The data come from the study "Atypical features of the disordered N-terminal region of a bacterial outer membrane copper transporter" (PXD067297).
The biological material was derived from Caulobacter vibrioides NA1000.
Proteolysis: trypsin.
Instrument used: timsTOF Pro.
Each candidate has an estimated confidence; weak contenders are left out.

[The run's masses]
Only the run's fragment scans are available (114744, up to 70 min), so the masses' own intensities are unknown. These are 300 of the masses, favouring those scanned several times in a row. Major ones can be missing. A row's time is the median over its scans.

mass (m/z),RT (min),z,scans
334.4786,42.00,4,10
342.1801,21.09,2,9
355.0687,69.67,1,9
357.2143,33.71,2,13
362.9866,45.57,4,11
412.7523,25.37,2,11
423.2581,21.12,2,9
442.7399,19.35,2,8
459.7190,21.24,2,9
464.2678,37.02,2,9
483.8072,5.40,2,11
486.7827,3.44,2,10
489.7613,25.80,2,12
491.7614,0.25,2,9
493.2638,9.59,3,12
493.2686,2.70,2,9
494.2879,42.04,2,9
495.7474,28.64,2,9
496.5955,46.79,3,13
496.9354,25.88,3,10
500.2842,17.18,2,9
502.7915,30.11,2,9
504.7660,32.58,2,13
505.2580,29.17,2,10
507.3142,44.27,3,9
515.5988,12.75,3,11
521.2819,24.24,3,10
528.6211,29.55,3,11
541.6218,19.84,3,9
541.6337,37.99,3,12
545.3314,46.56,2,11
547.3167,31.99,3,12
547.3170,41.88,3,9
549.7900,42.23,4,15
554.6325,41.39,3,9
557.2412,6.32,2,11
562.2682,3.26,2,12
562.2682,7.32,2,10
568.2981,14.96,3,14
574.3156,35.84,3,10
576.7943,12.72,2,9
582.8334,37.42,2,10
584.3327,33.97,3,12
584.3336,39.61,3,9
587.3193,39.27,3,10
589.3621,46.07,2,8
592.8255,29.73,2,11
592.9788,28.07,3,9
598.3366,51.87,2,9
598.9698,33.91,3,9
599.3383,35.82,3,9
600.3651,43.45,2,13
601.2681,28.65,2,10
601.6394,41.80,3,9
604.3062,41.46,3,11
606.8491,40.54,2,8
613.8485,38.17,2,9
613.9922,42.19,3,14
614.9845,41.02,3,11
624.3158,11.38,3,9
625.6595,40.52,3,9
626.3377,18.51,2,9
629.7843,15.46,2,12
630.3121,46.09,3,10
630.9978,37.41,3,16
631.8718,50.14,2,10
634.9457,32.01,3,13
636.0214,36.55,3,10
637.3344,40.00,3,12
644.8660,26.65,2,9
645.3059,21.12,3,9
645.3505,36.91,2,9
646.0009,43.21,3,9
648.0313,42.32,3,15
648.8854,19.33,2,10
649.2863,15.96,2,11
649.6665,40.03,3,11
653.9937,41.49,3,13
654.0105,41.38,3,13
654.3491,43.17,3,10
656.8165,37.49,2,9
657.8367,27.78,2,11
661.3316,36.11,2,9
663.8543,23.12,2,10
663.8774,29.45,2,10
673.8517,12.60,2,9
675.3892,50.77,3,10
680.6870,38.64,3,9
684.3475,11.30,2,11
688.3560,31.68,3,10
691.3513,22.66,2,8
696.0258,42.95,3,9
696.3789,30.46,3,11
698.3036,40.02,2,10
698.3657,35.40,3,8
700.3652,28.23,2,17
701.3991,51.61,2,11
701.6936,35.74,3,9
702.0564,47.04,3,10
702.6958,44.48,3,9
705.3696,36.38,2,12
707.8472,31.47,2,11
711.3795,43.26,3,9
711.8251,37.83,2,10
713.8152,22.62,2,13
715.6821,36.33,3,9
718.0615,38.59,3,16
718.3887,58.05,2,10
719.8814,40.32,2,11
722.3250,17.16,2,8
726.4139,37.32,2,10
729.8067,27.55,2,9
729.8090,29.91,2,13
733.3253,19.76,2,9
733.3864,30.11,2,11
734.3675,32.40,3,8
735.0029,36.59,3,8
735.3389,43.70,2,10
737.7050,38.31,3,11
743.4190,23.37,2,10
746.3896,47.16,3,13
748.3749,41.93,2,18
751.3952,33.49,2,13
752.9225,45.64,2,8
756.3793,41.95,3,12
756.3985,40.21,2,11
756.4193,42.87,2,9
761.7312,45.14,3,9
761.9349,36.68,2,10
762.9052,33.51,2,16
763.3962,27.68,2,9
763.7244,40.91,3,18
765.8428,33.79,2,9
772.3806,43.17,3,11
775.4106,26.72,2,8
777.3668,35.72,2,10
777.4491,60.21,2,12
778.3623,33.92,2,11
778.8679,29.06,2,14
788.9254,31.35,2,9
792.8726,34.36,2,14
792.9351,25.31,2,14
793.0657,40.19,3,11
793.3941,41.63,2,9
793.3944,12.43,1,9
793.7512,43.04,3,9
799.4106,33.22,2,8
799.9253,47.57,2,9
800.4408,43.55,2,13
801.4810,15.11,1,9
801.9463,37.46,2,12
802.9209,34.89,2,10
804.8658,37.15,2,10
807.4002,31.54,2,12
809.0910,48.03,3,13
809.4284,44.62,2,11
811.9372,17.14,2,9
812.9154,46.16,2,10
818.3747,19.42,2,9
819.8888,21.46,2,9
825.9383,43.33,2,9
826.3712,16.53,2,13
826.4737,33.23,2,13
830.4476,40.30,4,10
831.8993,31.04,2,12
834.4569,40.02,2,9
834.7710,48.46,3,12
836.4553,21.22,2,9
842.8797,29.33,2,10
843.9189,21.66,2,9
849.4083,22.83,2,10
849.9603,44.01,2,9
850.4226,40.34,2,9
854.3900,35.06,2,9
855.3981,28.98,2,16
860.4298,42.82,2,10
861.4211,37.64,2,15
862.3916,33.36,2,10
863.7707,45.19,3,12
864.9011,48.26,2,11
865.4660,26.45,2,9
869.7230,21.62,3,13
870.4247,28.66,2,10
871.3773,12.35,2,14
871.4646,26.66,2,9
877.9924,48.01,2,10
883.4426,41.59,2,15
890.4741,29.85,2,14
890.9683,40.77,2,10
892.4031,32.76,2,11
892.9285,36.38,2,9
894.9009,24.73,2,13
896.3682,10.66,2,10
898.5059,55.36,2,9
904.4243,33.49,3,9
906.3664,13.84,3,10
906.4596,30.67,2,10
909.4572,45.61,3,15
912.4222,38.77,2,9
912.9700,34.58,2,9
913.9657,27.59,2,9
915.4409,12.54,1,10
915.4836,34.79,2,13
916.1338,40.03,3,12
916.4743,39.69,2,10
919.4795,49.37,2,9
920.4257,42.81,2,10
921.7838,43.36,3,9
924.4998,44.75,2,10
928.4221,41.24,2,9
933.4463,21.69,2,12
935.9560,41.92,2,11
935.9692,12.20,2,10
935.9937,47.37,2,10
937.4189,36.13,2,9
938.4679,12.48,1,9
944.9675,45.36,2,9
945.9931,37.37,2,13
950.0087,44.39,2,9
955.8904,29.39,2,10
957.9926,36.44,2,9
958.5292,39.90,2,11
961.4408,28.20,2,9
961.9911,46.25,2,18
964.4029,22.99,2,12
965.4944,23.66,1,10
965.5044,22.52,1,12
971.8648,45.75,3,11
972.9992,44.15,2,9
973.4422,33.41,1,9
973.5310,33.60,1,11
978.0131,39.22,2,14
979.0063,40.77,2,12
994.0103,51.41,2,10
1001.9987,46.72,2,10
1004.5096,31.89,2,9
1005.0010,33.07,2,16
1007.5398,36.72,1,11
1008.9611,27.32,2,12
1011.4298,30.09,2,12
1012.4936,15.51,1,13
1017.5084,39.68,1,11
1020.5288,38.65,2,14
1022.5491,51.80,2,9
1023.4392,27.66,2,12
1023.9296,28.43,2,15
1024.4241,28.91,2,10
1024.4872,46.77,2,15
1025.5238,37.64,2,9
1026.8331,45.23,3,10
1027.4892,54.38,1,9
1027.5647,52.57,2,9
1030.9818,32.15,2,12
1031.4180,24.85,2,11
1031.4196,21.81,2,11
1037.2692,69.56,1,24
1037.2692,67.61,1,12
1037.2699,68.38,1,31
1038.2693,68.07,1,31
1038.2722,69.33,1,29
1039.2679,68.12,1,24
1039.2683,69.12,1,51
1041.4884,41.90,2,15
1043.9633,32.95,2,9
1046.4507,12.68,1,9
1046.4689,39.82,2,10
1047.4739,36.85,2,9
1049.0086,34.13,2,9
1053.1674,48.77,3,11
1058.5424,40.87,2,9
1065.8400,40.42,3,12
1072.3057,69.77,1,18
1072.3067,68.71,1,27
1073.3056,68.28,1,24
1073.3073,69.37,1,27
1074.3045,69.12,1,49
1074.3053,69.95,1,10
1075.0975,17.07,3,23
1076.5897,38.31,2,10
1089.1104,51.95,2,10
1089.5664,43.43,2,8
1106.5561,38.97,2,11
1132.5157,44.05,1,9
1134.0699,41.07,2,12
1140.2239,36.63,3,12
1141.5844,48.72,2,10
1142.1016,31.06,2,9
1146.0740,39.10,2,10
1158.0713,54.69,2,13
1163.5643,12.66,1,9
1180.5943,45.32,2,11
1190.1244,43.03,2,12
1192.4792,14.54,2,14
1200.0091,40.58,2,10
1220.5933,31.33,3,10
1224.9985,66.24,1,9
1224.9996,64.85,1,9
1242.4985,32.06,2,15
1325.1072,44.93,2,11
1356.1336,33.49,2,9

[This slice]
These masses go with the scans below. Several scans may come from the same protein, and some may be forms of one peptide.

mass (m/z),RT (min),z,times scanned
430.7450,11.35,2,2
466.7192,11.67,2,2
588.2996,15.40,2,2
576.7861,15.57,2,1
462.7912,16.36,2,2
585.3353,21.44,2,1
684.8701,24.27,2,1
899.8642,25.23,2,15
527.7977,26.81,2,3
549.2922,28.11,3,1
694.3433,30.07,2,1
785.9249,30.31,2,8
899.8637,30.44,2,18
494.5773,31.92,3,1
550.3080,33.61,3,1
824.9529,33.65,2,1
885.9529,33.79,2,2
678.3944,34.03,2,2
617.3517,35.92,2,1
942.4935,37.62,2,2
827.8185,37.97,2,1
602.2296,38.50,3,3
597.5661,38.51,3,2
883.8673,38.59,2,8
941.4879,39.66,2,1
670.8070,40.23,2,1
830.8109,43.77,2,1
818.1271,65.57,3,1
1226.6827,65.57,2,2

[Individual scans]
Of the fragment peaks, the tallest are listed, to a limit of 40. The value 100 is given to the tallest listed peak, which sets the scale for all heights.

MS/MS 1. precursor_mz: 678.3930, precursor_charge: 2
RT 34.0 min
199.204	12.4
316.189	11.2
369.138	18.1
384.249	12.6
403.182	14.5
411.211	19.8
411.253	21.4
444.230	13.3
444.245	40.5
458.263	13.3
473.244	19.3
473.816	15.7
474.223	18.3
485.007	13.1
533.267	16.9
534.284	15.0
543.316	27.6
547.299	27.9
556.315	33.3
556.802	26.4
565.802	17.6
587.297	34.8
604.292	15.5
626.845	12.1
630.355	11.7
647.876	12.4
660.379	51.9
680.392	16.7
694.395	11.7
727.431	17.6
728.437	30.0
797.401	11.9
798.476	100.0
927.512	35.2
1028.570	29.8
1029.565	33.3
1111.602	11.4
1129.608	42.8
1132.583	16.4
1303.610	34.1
Marked peaks:
444.25,y4
543.32,y5
727.43,y7
798.48,y8
927.51,y9
1028.57,y10
1129.61,y11
1111.60,y11-H2O
556.80,y11-NH3²⁺
411.25,b4-H2O
316.19,internal ITT
403.18,internal TTEA
1029.57,y10 iso1
First choice: LITTEAAIVEAPK (prob. 0.99)
Source protein: Chaperonin GroEL (groEL, B8H163)

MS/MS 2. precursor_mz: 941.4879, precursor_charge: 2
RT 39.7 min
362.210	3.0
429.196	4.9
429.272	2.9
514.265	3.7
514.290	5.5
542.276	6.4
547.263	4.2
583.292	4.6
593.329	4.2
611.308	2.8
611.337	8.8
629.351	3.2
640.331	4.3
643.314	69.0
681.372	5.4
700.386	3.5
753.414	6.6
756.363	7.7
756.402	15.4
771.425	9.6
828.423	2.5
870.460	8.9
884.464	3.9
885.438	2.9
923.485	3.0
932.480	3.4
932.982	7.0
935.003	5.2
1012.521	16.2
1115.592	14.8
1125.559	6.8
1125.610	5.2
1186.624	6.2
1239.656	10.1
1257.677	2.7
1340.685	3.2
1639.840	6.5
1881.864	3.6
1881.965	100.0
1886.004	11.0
Marked peaks:
643.31,y7
756.40,y8
884.46,y9
1012.52,y11
1125.61,y12
1340.69,y14
1639.84,y17
429.20,b4
542.28,b5
870.46,b8
1239.66,b12
611.31,b6-H2O
923.49,b9-H2O
514.29,a5
932.48,p-H2O²⁺
932.98,p-NH3²⁺
1881.97,p
First choice: LEEGLSQLAGQIPGGDAAR (prob. 0.90)
Source protein: Polyhydroxyalkanoic acid system protein (CCNA_03213, A0A0H3CCJ7)

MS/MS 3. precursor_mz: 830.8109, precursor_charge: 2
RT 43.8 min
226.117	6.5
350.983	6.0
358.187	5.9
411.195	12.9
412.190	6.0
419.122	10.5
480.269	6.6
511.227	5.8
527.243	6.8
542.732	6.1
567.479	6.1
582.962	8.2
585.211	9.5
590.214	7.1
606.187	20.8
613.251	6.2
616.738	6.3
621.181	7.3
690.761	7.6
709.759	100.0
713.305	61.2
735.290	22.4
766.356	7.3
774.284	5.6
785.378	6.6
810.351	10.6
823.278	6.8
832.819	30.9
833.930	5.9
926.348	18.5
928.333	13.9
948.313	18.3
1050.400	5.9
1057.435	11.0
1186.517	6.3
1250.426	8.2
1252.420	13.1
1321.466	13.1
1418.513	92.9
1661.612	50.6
Marked peaks:
606.19,y5
948.31,y9
1250.43,y13
1321.47,y14
1418.51,y15
411.20,b6
713.31,b10
810.35,b11
226.12,internal GAP
First choice: GGGAPAGGGMPGGMGDMDF and a sodium ion in place of a proton (+21.982 Da), position not fixed by the fragments (prob. 0.40)
Source protein: Chaperonin GroEL (groEL, B8H163), if the peptide is right

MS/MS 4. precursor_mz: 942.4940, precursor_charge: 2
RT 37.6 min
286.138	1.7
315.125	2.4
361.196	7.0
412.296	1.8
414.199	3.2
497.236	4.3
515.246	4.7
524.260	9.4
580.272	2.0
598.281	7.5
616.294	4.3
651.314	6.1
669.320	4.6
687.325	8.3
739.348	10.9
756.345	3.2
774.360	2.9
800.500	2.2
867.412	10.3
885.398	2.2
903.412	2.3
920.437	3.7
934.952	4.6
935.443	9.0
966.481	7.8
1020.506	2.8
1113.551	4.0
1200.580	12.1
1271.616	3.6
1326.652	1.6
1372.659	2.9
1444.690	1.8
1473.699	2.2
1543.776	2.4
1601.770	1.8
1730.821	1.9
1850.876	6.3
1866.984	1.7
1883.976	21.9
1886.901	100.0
Marked peaks:
800.50,y8
1444.69,y14
1543.78,y15
1883.98,p
First choice: LAGVVGDNDDQTAGIAIVR (prob. 0.60)
Source protein: Chaperonin GroEL (groEL, B8H163), if the peptide is right

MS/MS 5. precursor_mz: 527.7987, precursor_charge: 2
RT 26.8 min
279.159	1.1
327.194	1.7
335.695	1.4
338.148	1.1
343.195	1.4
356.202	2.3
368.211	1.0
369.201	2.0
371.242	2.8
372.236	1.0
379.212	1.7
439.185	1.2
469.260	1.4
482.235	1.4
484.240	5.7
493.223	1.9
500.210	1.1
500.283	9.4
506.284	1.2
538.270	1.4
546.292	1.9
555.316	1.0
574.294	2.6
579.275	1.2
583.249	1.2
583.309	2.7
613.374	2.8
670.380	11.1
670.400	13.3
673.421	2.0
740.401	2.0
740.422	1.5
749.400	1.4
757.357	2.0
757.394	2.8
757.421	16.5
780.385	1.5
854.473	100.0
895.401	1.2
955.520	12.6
Marked peaks:
371.24,y3
500.28,y4
613.37,y5
670.38,y6
335.70,y6²⁺
757.42,y7
379.21,y7²⁺
854.47,y8
955.52,y9
555.32,b6
740.40,y7-NH3
469.26,y9-H2O²⁺
484.24,internal PSGLE
583.31,internal PSGLEV
First choice: VTPSGLEVPR (prob. 0.99)
Source protein: Cell division protein DipI (dipI, A0A0H3CDB6)

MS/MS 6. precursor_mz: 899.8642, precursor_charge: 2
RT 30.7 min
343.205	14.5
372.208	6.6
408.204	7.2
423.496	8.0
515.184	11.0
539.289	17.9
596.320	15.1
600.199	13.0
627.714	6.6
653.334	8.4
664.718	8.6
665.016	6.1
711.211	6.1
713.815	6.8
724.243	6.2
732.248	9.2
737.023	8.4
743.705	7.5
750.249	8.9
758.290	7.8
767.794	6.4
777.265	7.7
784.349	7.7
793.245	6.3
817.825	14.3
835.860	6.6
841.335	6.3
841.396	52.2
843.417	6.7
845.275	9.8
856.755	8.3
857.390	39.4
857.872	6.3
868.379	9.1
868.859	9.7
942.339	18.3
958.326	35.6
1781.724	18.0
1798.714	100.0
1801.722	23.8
Marked peaks:
600.20,y5
958.33,y9
539.29,b7
596.32,b8
653.33,b9
841.40,b11
1798.71,p
First choice: KGGGAPAGGGMPGGM[+15.9949]GDM[+15.9949]DF (prob. 0.55); or KGGGAPAGGGM[+15.9949]PGGMGDM[+15.9949]DF (prob. 0.25); or KGGGAPAGGGM[+15.9949]PGGM[+15.9949]GDMDF (prob. 0.05)
These differ only in where the modification sits.
Source protein: Chaperonin GroEL (groEL, B8H163)

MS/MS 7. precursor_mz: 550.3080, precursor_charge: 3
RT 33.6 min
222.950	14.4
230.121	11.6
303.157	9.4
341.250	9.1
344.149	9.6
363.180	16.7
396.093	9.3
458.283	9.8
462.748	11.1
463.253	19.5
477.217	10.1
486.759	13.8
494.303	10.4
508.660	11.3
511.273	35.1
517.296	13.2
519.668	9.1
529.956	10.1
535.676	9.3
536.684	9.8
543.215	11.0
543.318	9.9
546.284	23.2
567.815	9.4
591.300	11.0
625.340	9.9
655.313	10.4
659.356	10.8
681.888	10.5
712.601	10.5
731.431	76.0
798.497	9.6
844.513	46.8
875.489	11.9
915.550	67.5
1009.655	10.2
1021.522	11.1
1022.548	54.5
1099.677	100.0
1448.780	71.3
Marked peaks:
546.28,y6
462.75,y9²⁺
511.27,y10²⁺
567.82,y11²⁺
1448.78,y14
First choice: TVSINIPHQLGAAEAK (prob. 0.90)
Source protein: Polyhydroxyalkanoic acid system protein (CCNA_03213, A0A0H3CCJ7)

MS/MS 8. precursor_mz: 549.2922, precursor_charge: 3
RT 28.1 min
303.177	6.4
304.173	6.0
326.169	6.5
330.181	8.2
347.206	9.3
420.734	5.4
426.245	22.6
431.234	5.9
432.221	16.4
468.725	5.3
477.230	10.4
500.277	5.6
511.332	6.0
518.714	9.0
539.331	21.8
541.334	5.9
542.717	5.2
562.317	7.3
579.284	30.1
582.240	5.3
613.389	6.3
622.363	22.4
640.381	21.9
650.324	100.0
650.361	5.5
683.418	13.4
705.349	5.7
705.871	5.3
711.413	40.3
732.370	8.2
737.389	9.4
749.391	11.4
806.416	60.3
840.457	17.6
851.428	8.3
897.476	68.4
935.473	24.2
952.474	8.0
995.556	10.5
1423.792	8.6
Marked peaks:
303.18,y2
432.22,y3
579.28,y4
650.32,y5
749.39,y6
806.42,y7
426.25,b4
539.33,b5
640.38,b6
711.41,b7
840.46,b8
420.73,b8²⁺
897.48,b9
732.37,y6-NH3
622.36,b6-H2O
347.21,b7-H2O²⁺
511.33,a5
683.42,a7
First choice: RPATLTAEGVAFEQR (prob. 0.99)
Source protein: MarR-family transcriptional regulator (CCNA_03025, A0A0H3CC21)

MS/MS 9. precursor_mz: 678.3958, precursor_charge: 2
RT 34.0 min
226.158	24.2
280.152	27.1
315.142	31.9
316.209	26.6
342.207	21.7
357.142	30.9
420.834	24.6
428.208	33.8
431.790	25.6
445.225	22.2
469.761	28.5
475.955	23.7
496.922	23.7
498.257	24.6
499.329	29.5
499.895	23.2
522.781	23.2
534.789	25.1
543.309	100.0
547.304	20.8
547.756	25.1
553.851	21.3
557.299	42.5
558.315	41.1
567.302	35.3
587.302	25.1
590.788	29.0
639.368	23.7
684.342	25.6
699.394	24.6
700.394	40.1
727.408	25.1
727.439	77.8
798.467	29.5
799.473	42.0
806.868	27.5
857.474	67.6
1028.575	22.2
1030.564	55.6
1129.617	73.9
Same precursor as scan 1 and at about the same time. Recurring here: scan 1's y5, y7, y8, y10 and y11.
Marked peaks:
543.31,y5
727.44,y7
798.47,y8
1028.58,y10
1129.62,y11
558.32,b5
700.39,b7
226.16,y2-H2O
639.37,y6-NH3
First choice: LITTEAAIVEAPK (prob. 0.99)
Source protein: Chaperonin GroEL (groEL, B8H163)

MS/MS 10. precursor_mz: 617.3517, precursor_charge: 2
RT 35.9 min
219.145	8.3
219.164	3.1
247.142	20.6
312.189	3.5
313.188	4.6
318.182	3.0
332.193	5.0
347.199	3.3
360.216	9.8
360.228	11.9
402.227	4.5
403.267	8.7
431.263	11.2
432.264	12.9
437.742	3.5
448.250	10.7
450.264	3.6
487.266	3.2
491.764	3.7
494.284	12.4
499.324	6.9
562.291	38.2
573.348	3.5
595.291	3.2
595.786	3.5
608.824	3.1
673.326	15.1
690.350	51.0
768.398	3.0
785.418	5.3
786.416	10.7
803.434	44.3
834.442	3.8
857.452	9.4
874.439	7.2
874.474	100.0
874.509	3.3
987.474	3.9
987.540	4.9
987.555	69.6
Marked peaks:
347.20,y3
448.25,y4
562.29,y5
690.35,y6
803.43,y7
402.23,y7²⁺
874.47,y8
437.74,y8²⁺
987.56,y9
494.28,y9²⁺
247.14,b2
360.23,b3
431.26,b4
673.33,y6-NH3
785.42,y7-H2O
786.42,y7-NH3
857.45,y8-NH3
219.15,a2
403.27,a4
313.19,internal ALQ
First choice: FVIALQNTATR (prob. 0.99)
Source protein: GntR family transcriptional regulator (CCNA_00928, A0A0H3C4Y8)

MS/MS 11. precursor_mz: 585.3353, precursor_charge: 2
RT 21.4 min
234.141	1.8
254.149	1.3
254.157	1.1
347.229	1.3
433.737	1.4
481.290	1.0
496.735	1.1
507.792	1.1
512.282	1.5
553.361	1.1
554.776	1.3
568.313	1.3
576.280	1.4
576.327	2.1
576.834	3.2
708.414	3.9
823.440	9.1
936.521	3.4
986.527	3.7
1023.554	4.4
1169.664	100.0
Marked peaks:
234.14,y2
347.23,y3
254.16,b2
481.29,b5
708.41,b7
823.44,b8
936.52,b9
1023.55,b10
512.28,b10²⁺
576.33,p-H2O²⁺
1169.66,p
First choice: RPGIGVQDLSK (prob. 0.99)
Source protein: MarR-family transcriptional regulator (CCNA_03025, A0A0H3CC21)

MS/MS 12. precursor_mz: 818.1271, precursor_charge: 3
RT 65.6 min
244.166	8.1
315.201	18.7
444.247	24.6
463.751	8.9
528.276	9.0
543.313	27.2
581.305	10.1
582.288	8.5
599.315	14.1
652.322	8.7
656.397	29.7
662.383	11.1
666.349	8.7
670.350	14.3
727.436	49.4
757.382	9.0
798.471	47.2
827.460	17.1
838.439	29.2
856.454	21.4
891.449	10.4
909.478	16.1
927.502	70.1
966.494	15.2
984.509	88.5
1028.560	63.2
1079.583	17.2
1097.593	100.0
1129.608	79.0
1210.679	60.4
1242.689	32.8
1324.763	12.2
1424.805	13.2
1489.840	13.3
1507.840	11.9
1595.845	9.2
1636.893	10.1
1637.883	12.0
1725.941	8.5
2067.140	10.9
Compared with scan 9, this peptide measures about 1096.58 Da heavier. The peaks in common include that scan's y5, y7, y8, y10 and y11.
Marked peaks:
244.17,y2
315.20,y3
444.25,y4
543.31,y5
656.40,y6
727.44,y7
798.47,y8
1028.56,y10
1129.61,y11
1242.69,y12
528.28,b5
599.32,b6
670.35,b7
757.38,b8
856.45,b9
984.51,b11
1097.59,b12
1210.68,b13
1424.81,b15
1725.94,b18
581.31,b6-H2O
582.29,b6-NH3
838.44,b9-H2O
909.48,b10-H2O
966.49,b11-H2O
1079.58,b12-H2O
1507.84,b16-H2O
1636.89,b17-H2O
1637.88,b17-NH3
First choice: TALQNAASVAGLLITTEAAIVEAPK (prob. 0.99)
Source protein: Chaperonin GroEL (groEL, B8H163)

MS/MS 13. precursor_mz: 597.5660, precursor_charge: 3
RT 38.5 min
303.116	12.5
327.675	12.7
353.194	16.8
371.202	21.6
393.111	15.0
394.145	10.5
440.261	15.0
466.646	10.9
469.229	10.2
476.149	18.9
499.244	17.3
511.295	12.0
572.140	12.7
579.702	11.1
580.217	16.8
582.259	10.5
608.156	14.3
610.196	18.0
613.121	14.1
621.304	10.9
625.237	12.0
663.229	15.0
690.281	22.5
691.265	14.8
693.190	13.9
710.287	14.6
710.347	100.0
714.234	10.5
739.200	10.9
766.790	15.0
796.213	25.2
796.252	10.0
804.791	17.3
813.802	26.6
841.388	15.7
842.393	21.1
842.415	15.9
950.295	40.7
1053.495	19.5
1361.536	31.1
Marked peaks:
608.16,y5
739.20,y6
796.21,y7
950.30,y9
371.20,b5
710.35,b10
841.39,b11
690.28,b17²⁺
394.15,y3-H2O
353.19,b5-H2O
1361.54,b17-H2O
804.79,b19-NH3²⁺
First choice: KGGGAPAGGGMPGGMGDMDF plus an aluminium ion in place of three protons (+23.958 Da), site not determined (prob. 0.40)
Source protein: Chaperonin GroEL (groEL, B8H163), if the peptide is right

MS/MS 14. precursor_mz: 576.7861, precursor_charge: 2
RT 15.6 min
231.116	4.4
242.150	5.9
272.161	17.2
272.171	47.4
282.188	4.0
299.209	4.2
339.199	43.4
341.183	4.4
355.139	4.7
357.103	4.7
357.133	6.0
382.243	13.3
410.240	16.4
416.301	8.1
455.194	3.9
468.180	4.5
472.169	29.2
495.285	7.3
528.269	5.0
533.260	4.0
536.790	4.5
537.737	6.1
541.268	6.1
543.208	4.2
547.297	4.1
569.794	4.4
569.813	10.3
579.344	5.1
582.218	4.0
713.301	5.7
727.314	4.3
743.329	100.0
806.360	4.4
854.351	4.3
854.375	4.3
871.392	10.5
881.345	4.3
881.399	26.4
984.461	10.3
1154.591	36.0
Marked peaks:
272.17,y2
743.33,y7
871.39,y8
984.46,y9
541.27,y10²⁺
410.24,b4
881.40,b9
854.38,y8-NH3
382.24,a4
242.15,internal LQ
472.17,internal PGSDD
First choice: APLQPGSDDPR (prob. 0.99)
Source protein: MarR-family transcriptional regulator (CCNA_03025, A0A0H3CC21)

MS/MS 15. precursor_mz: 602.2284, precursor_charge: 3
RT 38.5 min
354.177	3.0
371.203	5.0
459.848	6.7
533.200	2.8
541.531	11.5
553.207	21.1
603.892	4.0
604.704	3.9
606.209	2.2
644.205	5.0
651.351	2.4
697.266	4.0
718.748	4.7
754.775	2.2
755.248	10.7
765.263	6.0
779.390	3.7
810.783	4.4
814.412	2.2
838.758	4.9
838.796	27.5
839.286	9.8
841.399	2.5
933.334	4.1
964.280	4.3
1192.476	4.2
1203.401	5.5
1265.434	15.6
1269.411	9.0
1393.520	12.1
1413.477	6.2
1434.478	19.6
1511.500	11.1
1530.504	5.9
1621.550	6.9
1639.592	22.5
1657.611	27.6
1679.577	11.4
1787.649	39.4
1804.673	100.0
Marked peaks:
964.28,y9
1434.48,y15
371.20,b5
841.40,b11
1393.52,b17
697.27,b17²⁺
1639.59,b19
354.18,b5-NH3
1804.67,p
First choice: KGGGAPAGGGMPGGMGDMDF with a calcium ion in place of two protons (+37.947 Da) (unlocalised) (prob. 0.40)
Source protein: Chaperonin GroEL (groEL, B8H163), if the peptide is right

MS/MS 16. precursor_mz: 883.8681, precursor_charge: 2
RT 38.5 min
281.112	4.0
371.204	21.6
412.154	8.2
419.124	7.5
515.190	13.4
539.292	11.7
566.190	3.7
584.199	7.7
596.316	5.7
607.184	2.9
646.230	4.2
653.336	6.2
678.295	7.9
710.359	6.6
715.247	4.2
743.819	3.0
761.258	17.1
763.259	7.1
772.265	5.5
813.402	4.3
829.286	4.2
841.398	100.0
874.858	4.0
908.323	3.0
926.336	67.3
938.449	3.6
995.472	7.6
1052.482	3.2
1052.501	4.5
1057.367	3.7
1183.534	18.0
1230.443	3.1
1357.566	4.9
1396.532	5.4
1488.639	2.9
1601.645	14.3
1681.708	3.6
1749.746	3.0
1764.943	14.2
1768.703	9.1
Marked peaks:
281.11,y2
412.15,y3
584.20,y5
715.25,y6
772.27,y7
829.29,y8
926.34,y9
1057.37,y10
1396.53,y15
371.20,b5
539.29,b7
596.32,b8
653.34,b9
710.36,b10
841.40,b11
938.45,b12
995.47,b13
1052.50,b14
1183.53,b15
678.30,b17²⁺
743.82,b18²⁺
1601.65,b19
566.19,y5-H2O
908.32,y9-H2O
813.40,a11
874.86,p-H2O²⁺
419.12,internal GDMD
515.19,internal PGGMGD
First choice: KGGGAPAGGGMPGGMGDMDF (prob. 0.99)
Source protein: Chaperonin GroEL (groEL, B8H163)

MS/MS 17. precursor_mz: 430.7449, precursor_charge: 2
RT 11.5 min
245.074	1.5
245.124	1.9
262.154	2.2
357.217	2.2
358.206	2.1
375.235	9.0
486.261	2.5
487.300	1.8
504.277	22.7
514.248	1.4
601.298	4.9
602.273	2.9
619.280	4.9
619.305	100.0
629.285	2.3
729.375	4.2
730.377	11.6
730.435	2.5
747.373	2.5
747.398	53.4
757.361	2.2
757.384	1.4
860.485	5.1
Marked peaks:
262.15,y2
375.24,y3
504.28,y4
619.31,y5
747.40,y6
357.22,b3
486.26,b4
245.12,y2-NH3
358.21,y3-NH3
601.30,y5-H2O
602.27,y5-NH3
730.38,y6-NH3
860.49,p
245.07,internal DE
First choice: IKDELSR (prob. 0.99)
Source protein: Polyhydroxyalkanoic acid system protein (CCNA_03213, A0A0H3CCJ7)

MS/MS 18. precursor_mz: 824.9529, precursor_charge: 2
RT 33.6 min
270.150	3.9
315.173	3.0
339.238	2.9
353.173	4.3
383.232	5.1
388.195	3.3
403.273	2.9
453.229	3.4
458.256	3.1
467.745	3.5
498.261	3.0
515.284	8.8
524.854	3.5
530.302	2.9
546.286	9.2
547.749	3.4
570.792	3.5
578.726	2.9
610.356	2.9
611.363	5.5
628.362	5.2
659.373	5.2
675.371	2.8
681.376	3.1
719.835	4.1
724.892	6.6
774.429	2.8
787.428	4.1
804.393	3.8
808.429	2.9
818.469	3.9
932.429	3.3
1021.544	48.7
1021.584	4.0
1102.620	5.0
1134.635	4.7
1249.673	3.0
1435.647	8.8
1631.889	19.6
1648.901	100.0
Marked peaks:
546.29,y6
659.37,y7
787.43,y8
1021.54,y10
1134.64,y11
681.38,y13²⁺
724.89,y14²⁺
774.43,y15²⁺
515.28,b5
628.36,b6
383.23,b4-H2O
498.26,b5-NH3
610.36,b6-H2O
1648.90,p
First choice: TVSINIPHQLGAAEAK (prob. 0.99)
Source protein: Polyhydroxyalkanoic acid system protein (CCNA_03213, A0A0H3CCJ7)

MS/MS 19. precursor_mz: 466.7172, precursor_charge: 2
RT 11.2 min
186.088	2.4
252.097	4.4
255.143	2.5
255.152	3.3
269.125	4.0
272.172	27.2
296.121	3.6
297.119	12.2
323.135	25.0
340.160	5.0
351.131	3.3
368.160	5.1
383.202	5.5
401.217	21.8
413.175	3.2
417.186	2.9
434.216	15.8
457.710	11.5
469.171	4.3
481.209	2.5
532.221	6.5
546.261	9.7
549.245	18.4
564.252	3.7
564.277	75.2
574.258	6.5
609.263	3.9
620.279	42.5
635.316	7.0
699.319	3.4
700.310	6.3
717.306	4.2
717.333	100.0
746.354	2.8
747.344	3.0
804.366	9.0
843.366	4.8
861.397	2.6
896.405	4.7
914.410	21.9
Marked peaks:
434.22,y3
549.25,y4
620.28,y5
717.33,y6
804.37,y7
417.19,y3-NH3
532.22,y4-NH3
699.32,y6-H2O
700.31,y6-NH3
296.12,b3-NH3
481.21,b5-H2O
609.26,b6-H2O
457.71,p-H2O²⁺
First choice: QSPADQMR (prob. 0.99)
Source protein: GntR family transcriptional regulator (CCNA_00928, A0A0H3C4Y8)

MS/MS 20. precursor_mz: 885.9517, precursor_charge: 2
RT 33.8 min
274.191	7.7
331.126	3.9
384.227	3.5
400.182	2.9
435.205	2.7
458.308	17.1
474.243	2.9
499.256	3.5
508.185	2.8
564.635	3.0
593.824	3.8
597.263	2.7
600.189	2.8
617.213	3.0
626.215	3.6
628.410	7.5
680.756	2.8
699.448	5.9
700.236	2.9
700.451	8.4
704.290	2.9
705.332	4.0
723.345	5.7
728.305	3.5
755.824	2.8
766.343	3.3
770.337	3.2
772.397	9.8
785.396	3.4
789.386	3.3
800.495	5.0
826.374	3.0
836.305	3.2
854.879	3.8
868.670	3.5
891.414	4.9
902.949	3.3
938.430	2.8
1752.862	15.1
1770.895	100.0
Marked peaks:
274.19,y2
458.31,y4
628.41,y6
699.45,y7
800.50,y8
772.40,y15²⁺
384.23,b5
499.26,b6
1770.90,p
First choice: AGVVGDNDDQTAGIAIVR (prob. 0.90)
Source protein: Chaperonin GroEL (groEL, B8H163)

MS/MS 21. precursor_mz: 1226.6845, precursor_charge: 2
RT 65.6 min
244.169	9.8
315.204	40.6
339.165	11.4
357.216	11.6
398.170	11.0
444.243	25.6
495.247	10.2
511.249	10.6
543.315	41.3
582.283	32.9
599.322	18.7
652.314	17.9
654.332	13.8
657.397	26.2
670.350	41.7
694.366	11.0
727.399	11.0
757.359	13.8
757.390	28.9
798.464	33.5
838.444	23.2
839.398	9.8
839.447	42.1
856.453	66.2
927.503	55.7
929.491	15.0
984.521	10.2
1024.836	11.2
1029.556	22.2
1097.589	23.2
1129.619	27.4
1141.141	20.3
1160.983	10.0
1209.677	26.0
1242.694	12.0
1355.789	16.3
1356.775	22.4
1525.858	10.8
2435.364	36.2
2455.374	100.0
The same neutral mass as scan 12, at another charge and at about the same time. Shared peaks include that scan's b12, y2, y3, y4, y5, y8, y11 and y12.
Marked peaks:
244.17,y2
315.20,y3
444.24,y4
543.32,y5
798.46,y8
1129.62,y11
1242.69,y12
1355.79,y13
599.32,b6
670.35,b7
757.39,b8
856.45,b9
927.50,b10
984.52,b11
1097.59,b12
1525.86,b16
511.25,b5-NH3
582.28,b6-NH3
838.44,b9-H2O
First choice: TALQNAASVAGLLITTEAAIVEAPK (prob. 0.99)
Source protein: Chaperonin GroEL (groEL, B8H163)

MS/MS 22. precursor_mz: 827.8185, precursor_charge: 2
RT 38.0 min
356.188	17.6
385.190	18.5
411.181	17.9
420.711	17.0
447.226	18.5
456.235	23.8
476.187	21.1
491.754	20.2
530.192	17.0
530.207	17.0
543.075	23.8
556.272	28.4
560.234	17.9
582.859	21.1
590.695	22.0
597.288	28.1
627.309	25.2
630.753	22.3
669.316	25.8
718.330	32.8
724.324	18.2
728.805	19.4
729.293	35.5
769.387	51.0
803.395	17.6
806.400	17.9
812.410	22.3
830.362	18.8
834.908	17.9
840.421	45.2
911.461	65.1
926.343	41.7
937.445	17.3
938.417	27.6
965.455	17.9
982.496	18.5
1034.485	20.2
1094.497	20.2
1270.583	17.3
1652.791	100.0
Marked peaks:
926.34,y9
729.29,b10
First choice: GGGAPAGGGM[+15.9949]PGGMGDMDF (prob. 0.60)
Source protein: Chaperonin GroEL (groEL, B8H163), if the peptide is right

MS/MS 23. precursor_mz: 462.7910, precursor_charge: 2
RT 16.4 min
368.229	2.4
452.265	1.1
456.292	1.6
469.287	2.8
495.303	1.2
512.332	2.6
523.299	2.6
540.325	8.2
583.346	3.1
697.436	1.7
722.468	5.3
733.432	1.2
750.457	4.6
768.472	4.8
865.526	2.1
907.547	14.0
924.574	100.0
Marked peaks:
456.29,y4
697.44,y6
768.47,y7
469.29,b4
540.33,b5
750.46,b7
368.23,y3-NH3
452.27,b4-NH3
523.30,b5-NH3
733.43,b7-NH3
512.33,a5
722.47,a7
924.57,p
First choice: RALQAPIR (prob. 0.99)
Source protein: Chaperonin GroEL (groEL, B8H163)

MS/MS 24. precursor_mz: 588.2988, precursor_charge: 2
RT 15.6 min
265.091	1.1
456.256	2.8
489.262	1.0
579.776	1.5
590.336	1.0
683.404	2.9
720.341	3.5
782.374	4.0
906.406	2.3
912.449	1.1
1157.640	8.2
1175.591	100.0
Marked peaks:
489.26,y4
720.34,y7
906.41,y9
456.26,b4
912.45,b9-H2O
579.78,p-NH3²⁺
1175.59,p
First choice: LRADGSSGWAR (prob. 0.90)
Source protein: Cell division protein DipI (dipI, A0A0H3CDB6)

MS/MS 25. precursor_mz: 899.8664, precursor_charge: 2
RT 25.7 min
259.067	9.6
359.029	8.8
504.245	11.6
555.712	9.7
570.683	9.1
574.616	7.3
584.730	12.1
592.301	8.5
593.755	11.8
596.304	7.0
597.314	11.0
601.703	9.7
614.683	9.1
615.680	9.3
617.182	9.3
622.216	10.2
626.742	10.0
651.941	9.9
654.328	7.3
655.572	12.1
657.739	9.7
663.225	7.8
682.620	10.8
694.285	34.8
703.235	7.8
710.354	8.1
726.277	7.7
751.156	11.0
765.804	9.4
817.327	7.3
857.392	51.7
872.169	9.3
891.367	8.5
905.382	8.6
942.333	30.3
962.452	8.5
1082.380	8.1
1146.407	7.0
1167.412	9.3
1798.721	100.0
Relative to scan 16, the neutral mass is about 32.00 Da heavier. The peaks in common include that scan's b8 and b10. Moved by the same mass, divided by the ion's charge: that scan's b17²⁺ to 694.29.
Marked peaks:
942.33,y9
1146.41,y11
596.30,b8
710.35,b10
857.39,b11
694.29,b17²⁺
817.33,b19²⁺
891.37,p-NH3²⁺
1798.72,p
First choice: KGGGAPAGGGM[+15.9949]PGGM[+15.9949]GDMDF (prob. 0.80); or KGGGAPAGGGM[+15.9949]PGGMGDM[+15.9949]DF (prob. 0.10)
These differ only in where the modification sits.
Source protein: Chaperonin GroEL (groEL, B8H163)

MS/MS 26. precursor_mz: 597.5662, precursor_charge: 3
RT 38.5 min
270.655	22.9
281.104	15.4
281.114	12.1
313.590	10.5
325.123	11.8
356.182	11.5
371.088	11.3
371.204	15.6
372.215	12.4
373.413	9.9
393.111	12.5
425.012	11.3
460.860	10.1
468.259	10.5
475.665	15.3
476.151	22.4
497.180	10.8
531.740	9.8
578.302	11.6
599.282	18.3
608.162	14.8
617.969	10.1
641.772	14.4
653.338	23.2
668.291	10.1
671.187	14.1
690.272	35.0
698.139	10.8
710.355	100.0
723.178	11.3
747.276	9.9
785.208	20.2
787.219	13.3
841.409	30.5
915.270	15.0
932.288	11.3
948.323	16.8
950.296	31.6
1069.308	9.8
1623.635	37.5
Marked peaks:
281.11,y2
608.16,y5
950.30,y9
371.20,b5
468.26,b6
653.34,b9
710.36,b10
841.41,b11
690.27,b17²⁺
932.29,y9-H2O
578.30,b8-H2O
747.28,b18-NH3²⁺
First choice: KGGGAPAGGGMPGGMGDMDF with an aluminium ion in place of three protons (+23.958 Da); the site is not settled (prob. 0.40)
Source protein: Chaperonin GroEL (groEL, B8H163), if the peptide is right

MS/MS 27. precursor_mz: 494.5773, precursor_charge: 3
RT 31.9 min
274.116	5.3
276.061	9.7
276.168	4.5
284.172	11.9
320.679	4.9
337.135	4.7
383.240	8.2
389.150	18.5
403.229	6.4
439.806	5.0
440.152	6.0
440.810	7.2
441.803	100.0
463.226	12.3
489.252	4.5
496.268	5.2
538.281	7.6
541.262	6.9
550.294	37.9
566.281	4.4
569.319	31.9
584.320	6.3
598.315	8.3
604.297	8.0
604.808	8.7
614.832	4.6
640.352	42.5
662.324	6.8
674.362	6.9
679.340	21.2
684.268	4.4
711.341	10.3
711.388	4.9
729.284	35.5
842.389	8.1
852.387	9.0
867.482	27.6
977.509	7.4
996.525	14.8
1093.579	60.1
Marked peaks:
284.17,y2
383.24,y3
569.32,y4
640.35,y5
320.68,y5²⁺
867.48,y8
996.53,y9
1093.58,y10
604.81,y11²⁺
389.15,b3
729.28,b7
538.28,y10-H2O²⁺
First choice: IC[+57.0215]DPEGGLAWVHK (prob. 0.99)
Source protein: Cell division protein DipI (dipI, A0A0H3CDB6)
Likely interfering peptide: M[+15.9949]YEFLDR [z=2] - y3 403.23, b3 440.15, y4 550.29, y5 679.34

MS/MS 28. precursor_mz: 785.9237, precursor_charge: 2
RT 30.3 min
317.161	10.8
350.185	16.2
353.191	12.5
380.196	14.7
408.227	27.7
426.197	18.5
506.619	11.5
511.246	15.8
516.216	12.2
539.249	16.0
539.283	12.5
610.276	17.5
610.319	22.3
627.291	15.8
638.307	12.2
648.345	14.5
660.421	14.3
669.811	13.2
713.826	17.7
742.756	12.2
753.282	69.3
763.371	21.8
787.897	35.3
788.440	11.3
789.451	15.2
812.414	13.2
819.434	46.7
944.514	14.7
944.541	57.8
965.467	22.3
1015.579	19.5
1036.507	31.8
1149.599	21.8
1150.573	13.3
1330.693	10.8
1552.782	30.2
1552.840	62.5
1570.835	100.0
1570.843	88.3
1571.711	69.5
Marked peaks:
788.44,y8
944.54,y10
1015.58,y11
539.25,b5-NH3
610.28,b6-NH3
1570.84,p
First choice: QIAENAGVEGSIVVGK (prob. 0.60)
Source protein: Chaperonin GroEL (groEL, B8H163), if the peptide is right

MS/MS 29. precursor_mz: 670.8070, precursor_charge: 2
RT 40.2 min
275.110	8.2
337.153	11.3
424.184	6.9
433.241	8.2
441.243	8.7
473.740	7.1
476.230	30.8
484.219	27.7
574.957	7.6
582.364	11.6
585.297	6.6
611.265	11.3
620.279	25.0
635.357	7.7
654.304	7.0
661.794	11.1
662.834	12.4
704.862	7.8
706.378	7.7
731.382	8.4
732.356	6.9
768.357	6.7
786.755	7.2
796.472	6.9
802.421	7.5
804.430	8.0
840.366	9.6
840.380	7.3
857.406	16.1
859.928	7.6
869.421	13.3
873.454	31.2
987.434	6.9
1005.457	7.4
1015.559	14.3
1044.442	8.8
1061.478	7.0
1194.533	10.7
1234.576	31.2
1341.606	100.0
Marked peaks:
337.15,y3
484.22,y4
585.30,b5
857.41,b8
1061.48,b10
768.36,b7-H2O
840.38,b8-NH3
987.43,b9-NH3
661.79,p-H2O²⁺
First choice: ILENDNSAFGFN (prob. 0.80)
Source protein: Chaperonin GroEL (groEL, B8H163), if the peptide is right

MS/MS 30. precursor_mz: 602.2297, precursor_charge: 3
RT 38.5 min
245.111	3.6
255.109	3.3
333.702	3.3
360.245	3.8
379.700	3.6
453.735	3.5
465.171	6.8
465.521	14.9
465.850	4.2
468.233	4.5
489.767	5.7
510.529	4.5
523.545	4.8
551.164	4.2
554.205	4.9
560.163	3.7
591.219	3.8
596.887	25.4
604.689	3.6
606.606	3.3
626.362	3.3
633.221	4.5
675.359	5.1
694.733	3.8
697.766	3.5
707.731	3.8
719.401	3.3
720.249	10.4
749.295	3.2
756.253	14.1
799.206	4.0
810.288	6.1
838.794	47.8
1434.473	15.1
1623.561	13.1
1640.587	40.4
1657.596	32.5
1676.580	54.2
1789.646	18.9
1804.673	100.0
Marked peaks: none
First choice: not identified

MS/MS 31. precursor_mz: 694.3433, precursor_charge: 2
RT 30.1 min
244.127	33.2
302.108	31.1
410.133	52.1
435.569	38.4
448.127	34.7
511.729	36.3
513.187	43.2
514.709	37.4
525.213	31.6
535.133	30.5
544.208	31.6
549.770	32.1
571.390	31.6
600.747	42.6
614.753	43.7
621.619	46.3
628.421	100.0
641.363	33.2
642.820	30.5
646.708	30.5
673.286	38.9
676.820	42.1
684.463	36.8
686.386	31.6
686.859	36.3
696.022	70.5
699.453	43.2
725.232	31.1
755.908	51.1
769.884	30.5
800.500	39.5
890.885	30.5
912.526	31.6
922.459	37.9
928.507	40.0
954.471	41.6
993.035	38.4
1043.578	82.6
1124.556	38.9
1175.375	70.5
Against scan 20, this peptide measures about 383.22 Da lighter. Recurring here: scan 20's y6, y7 and y8.
Marked peaks:
571.39,y5
628.42,y6
699.45,y7
800.50,y8
1043.58,y10
First choice: DNDDQTAGIAIVR (prob. 0.90)
Source protein: Chaperonin GroEL (groEL, B8H163)

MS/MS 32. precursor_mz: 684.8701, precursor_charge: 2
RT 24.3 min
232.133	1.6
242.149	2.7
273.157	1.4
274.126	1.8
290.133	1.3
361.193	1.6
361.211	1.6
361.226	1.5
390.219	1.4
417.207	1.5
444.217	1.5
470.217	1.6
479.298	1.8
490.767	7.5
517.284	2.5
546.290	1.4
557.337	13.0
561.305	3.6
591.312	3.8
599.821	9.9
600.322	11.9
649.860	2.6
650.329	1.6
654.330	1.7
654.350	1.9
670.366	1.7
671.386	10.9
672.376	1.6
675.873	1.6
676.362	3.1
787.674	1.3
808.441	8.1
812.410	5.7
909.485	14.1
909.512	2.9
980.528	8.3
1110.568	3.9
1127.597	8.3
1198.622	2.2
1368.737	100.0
Marked peaks:
557.34,y5
671.39,y6
808.44,y7
909.49,y8
980.53,y9
490.77,y9²⁺
1127.60,y10
1198.62,y11
599.82,y11²⁺
242.15,b3
561.31,b6
812.41,b8
654.35,y6-NH3
1110.57,y10-NH3
591.31,y11-NH3²⁺
675.87,p-H2O²⁺
676.36,p-NH3²⁺
1368.74,p
600.32,y11²⁺ iso1
First choice: AVAFATHNPTLAR (prob. 0.99)
Source protein: GntR family transcriptional regulator (CCNA_00928, A0A0H3C4Y8)

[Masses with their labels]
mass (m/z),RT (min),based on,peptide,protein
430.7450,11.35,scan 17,IKDELSR,Polyhydroxyalkanoic acid system protein (A0A0H3CCJ7)
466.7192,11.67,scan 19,QSPADQMR,GntR family transcriptional regulator (A0A0H3C4Y8)
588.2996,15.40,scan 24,LRADGSSGWAR,dipI
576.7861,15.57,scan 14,APLQPGSDDPR,MarR-family transcriptional regulator (A0A0H3CC21)
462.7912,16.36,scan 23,RALQAPIR,groEL
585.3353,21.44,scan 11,RPGIGVQDLSK,MarR-family transcriptional regulator (A0A0H3CC21)
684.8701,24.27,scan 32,AVAFATHNPTLAR,GntR family transcriptional regulator (A0A0H3C4Y8)
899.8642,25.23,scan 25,KGGGAPAGGGM[+15.9949]PGGM[+15.9949]GDMDF (site uncertain),groEL
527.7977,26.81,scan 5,VTPSGLEVPR,dipI
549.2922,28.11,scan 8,RPATLTAEGVAFEQR,MarR-family transcriptional regulator (A0A0H3CC21)
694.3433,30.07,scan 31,DNDDQTAGIAIVR,groEL
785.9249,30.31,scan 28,QIAENAGVEGSIVVGK (uncertain),"groEL, if the peptide is right"
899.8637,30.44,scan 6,KGGGAPAGGGMPGGM[+15.9949]GDM[+15.9949]DF (site uncertain),groEL
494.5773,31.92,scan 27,IC[+57.0215]DPEGGLAWVHK,dipI
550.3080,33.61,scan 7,TVSINIPHQLGAAEAK,Polyhydroxyalkanoic acid system protein (A0A0H3CCJ7)
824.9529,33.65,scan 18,TVSINIPHQLGAAEAK,Polyhydroxyalkanoic acid system protein (A0A0H3CCJ7)
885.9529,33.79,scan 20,AGVVGDNDDQTAGIAIVR,groEL
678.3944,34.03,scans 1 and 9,LITTEAAIVEAPK,groEL
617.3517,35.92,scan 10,FVIALQNTATR,GntR family transcriptional regulator (A0A0H3C4Y8)
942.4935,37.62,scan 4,LAGVVGDNDDQTAGIAIVR (uncertain),"groEL, if the peptide is right"
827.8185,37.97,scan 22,GGGAPAGGGM[+15.9949]PGGMGDMDF (uncertain),"groEL, if the peptide is right"
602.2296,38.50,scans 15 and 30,"KGGGAPAGGGMPGGMGDMDF, carrying a calcium ion in place of two protons (+37.947 Da) at an undetermined site (only a guess)","groEL, if the peptide is right"
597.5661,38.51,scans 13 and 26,"KGGGAPAGGGMPGGMGDMDF plus an aluminium ion in place of three protons (+23.958 Da), site not determined (only a guess)","groEL, if the peptide is right"
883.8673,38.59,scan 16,KGGGAPAGGGMPGGMGDMDF,groEL
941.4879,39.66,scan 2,LEEGLSQLAGQIPGGDAAR,Polyhydroxyalkanoic acid system protein (A0A0H3CCJ7)
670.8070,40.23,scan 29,ILENDNSAFGFN (uncertain),"groEL, if the peptide is right"
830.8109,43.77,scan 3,"GGGAPAGGGMPGGMGDMDF and a sodium ion in place of a proton (+21.982 Da), position not fixed by the fragments (only a guess)","groEL, if the peptide is right"
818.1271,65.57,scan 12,TALQNAASVAGLLITTEAAIVEAPK,groEL
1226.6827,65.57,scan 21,TALQNAASVAGLLITTEAAIVEAPK,groEL

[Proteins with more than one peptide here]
- Scans 1, 6, 9, 12, 16, 20, 21, 23, 25 and 31: 6 peptides of Chaperonin GroEL (groEL, B8H163). These scans cover residues 427-452 and 503-547 of its 547 residues. Scans 3, 4, 13, 15, 22, 26, 28 and 29 may belong here too.
- Scans 2, 7, 17 and 18: 3 peptides of Polyhydroxyalkanoic acid system protein (CCNA_03213, A0A0H3CCJ7). These scans cover residues 4-19, 22-40 and 89-95 of its 102 residues.
- Scans 5, 24 and 27: 3 peptides of Cell division protein DipI (dipI, A0A0H3CDB6). These scans cover residues 39-48, 92-104 and 155-165 of its 181 residues.
- Scans 8, 11 and 14: 3 peptides of MarR-family transcriptional regulator (CCNA_03025, A0A0H3CC21). These scans cover residues 3-13, 64-74 and 108-122 of its 168 residues.
- Scans 10, 19 and 32: 3 peptides of GntR family transcriptional regulator (CCNA_00928, A0A0H3C4Y8). These scans cover residues 148-171 and 180-187 of its 224 residues.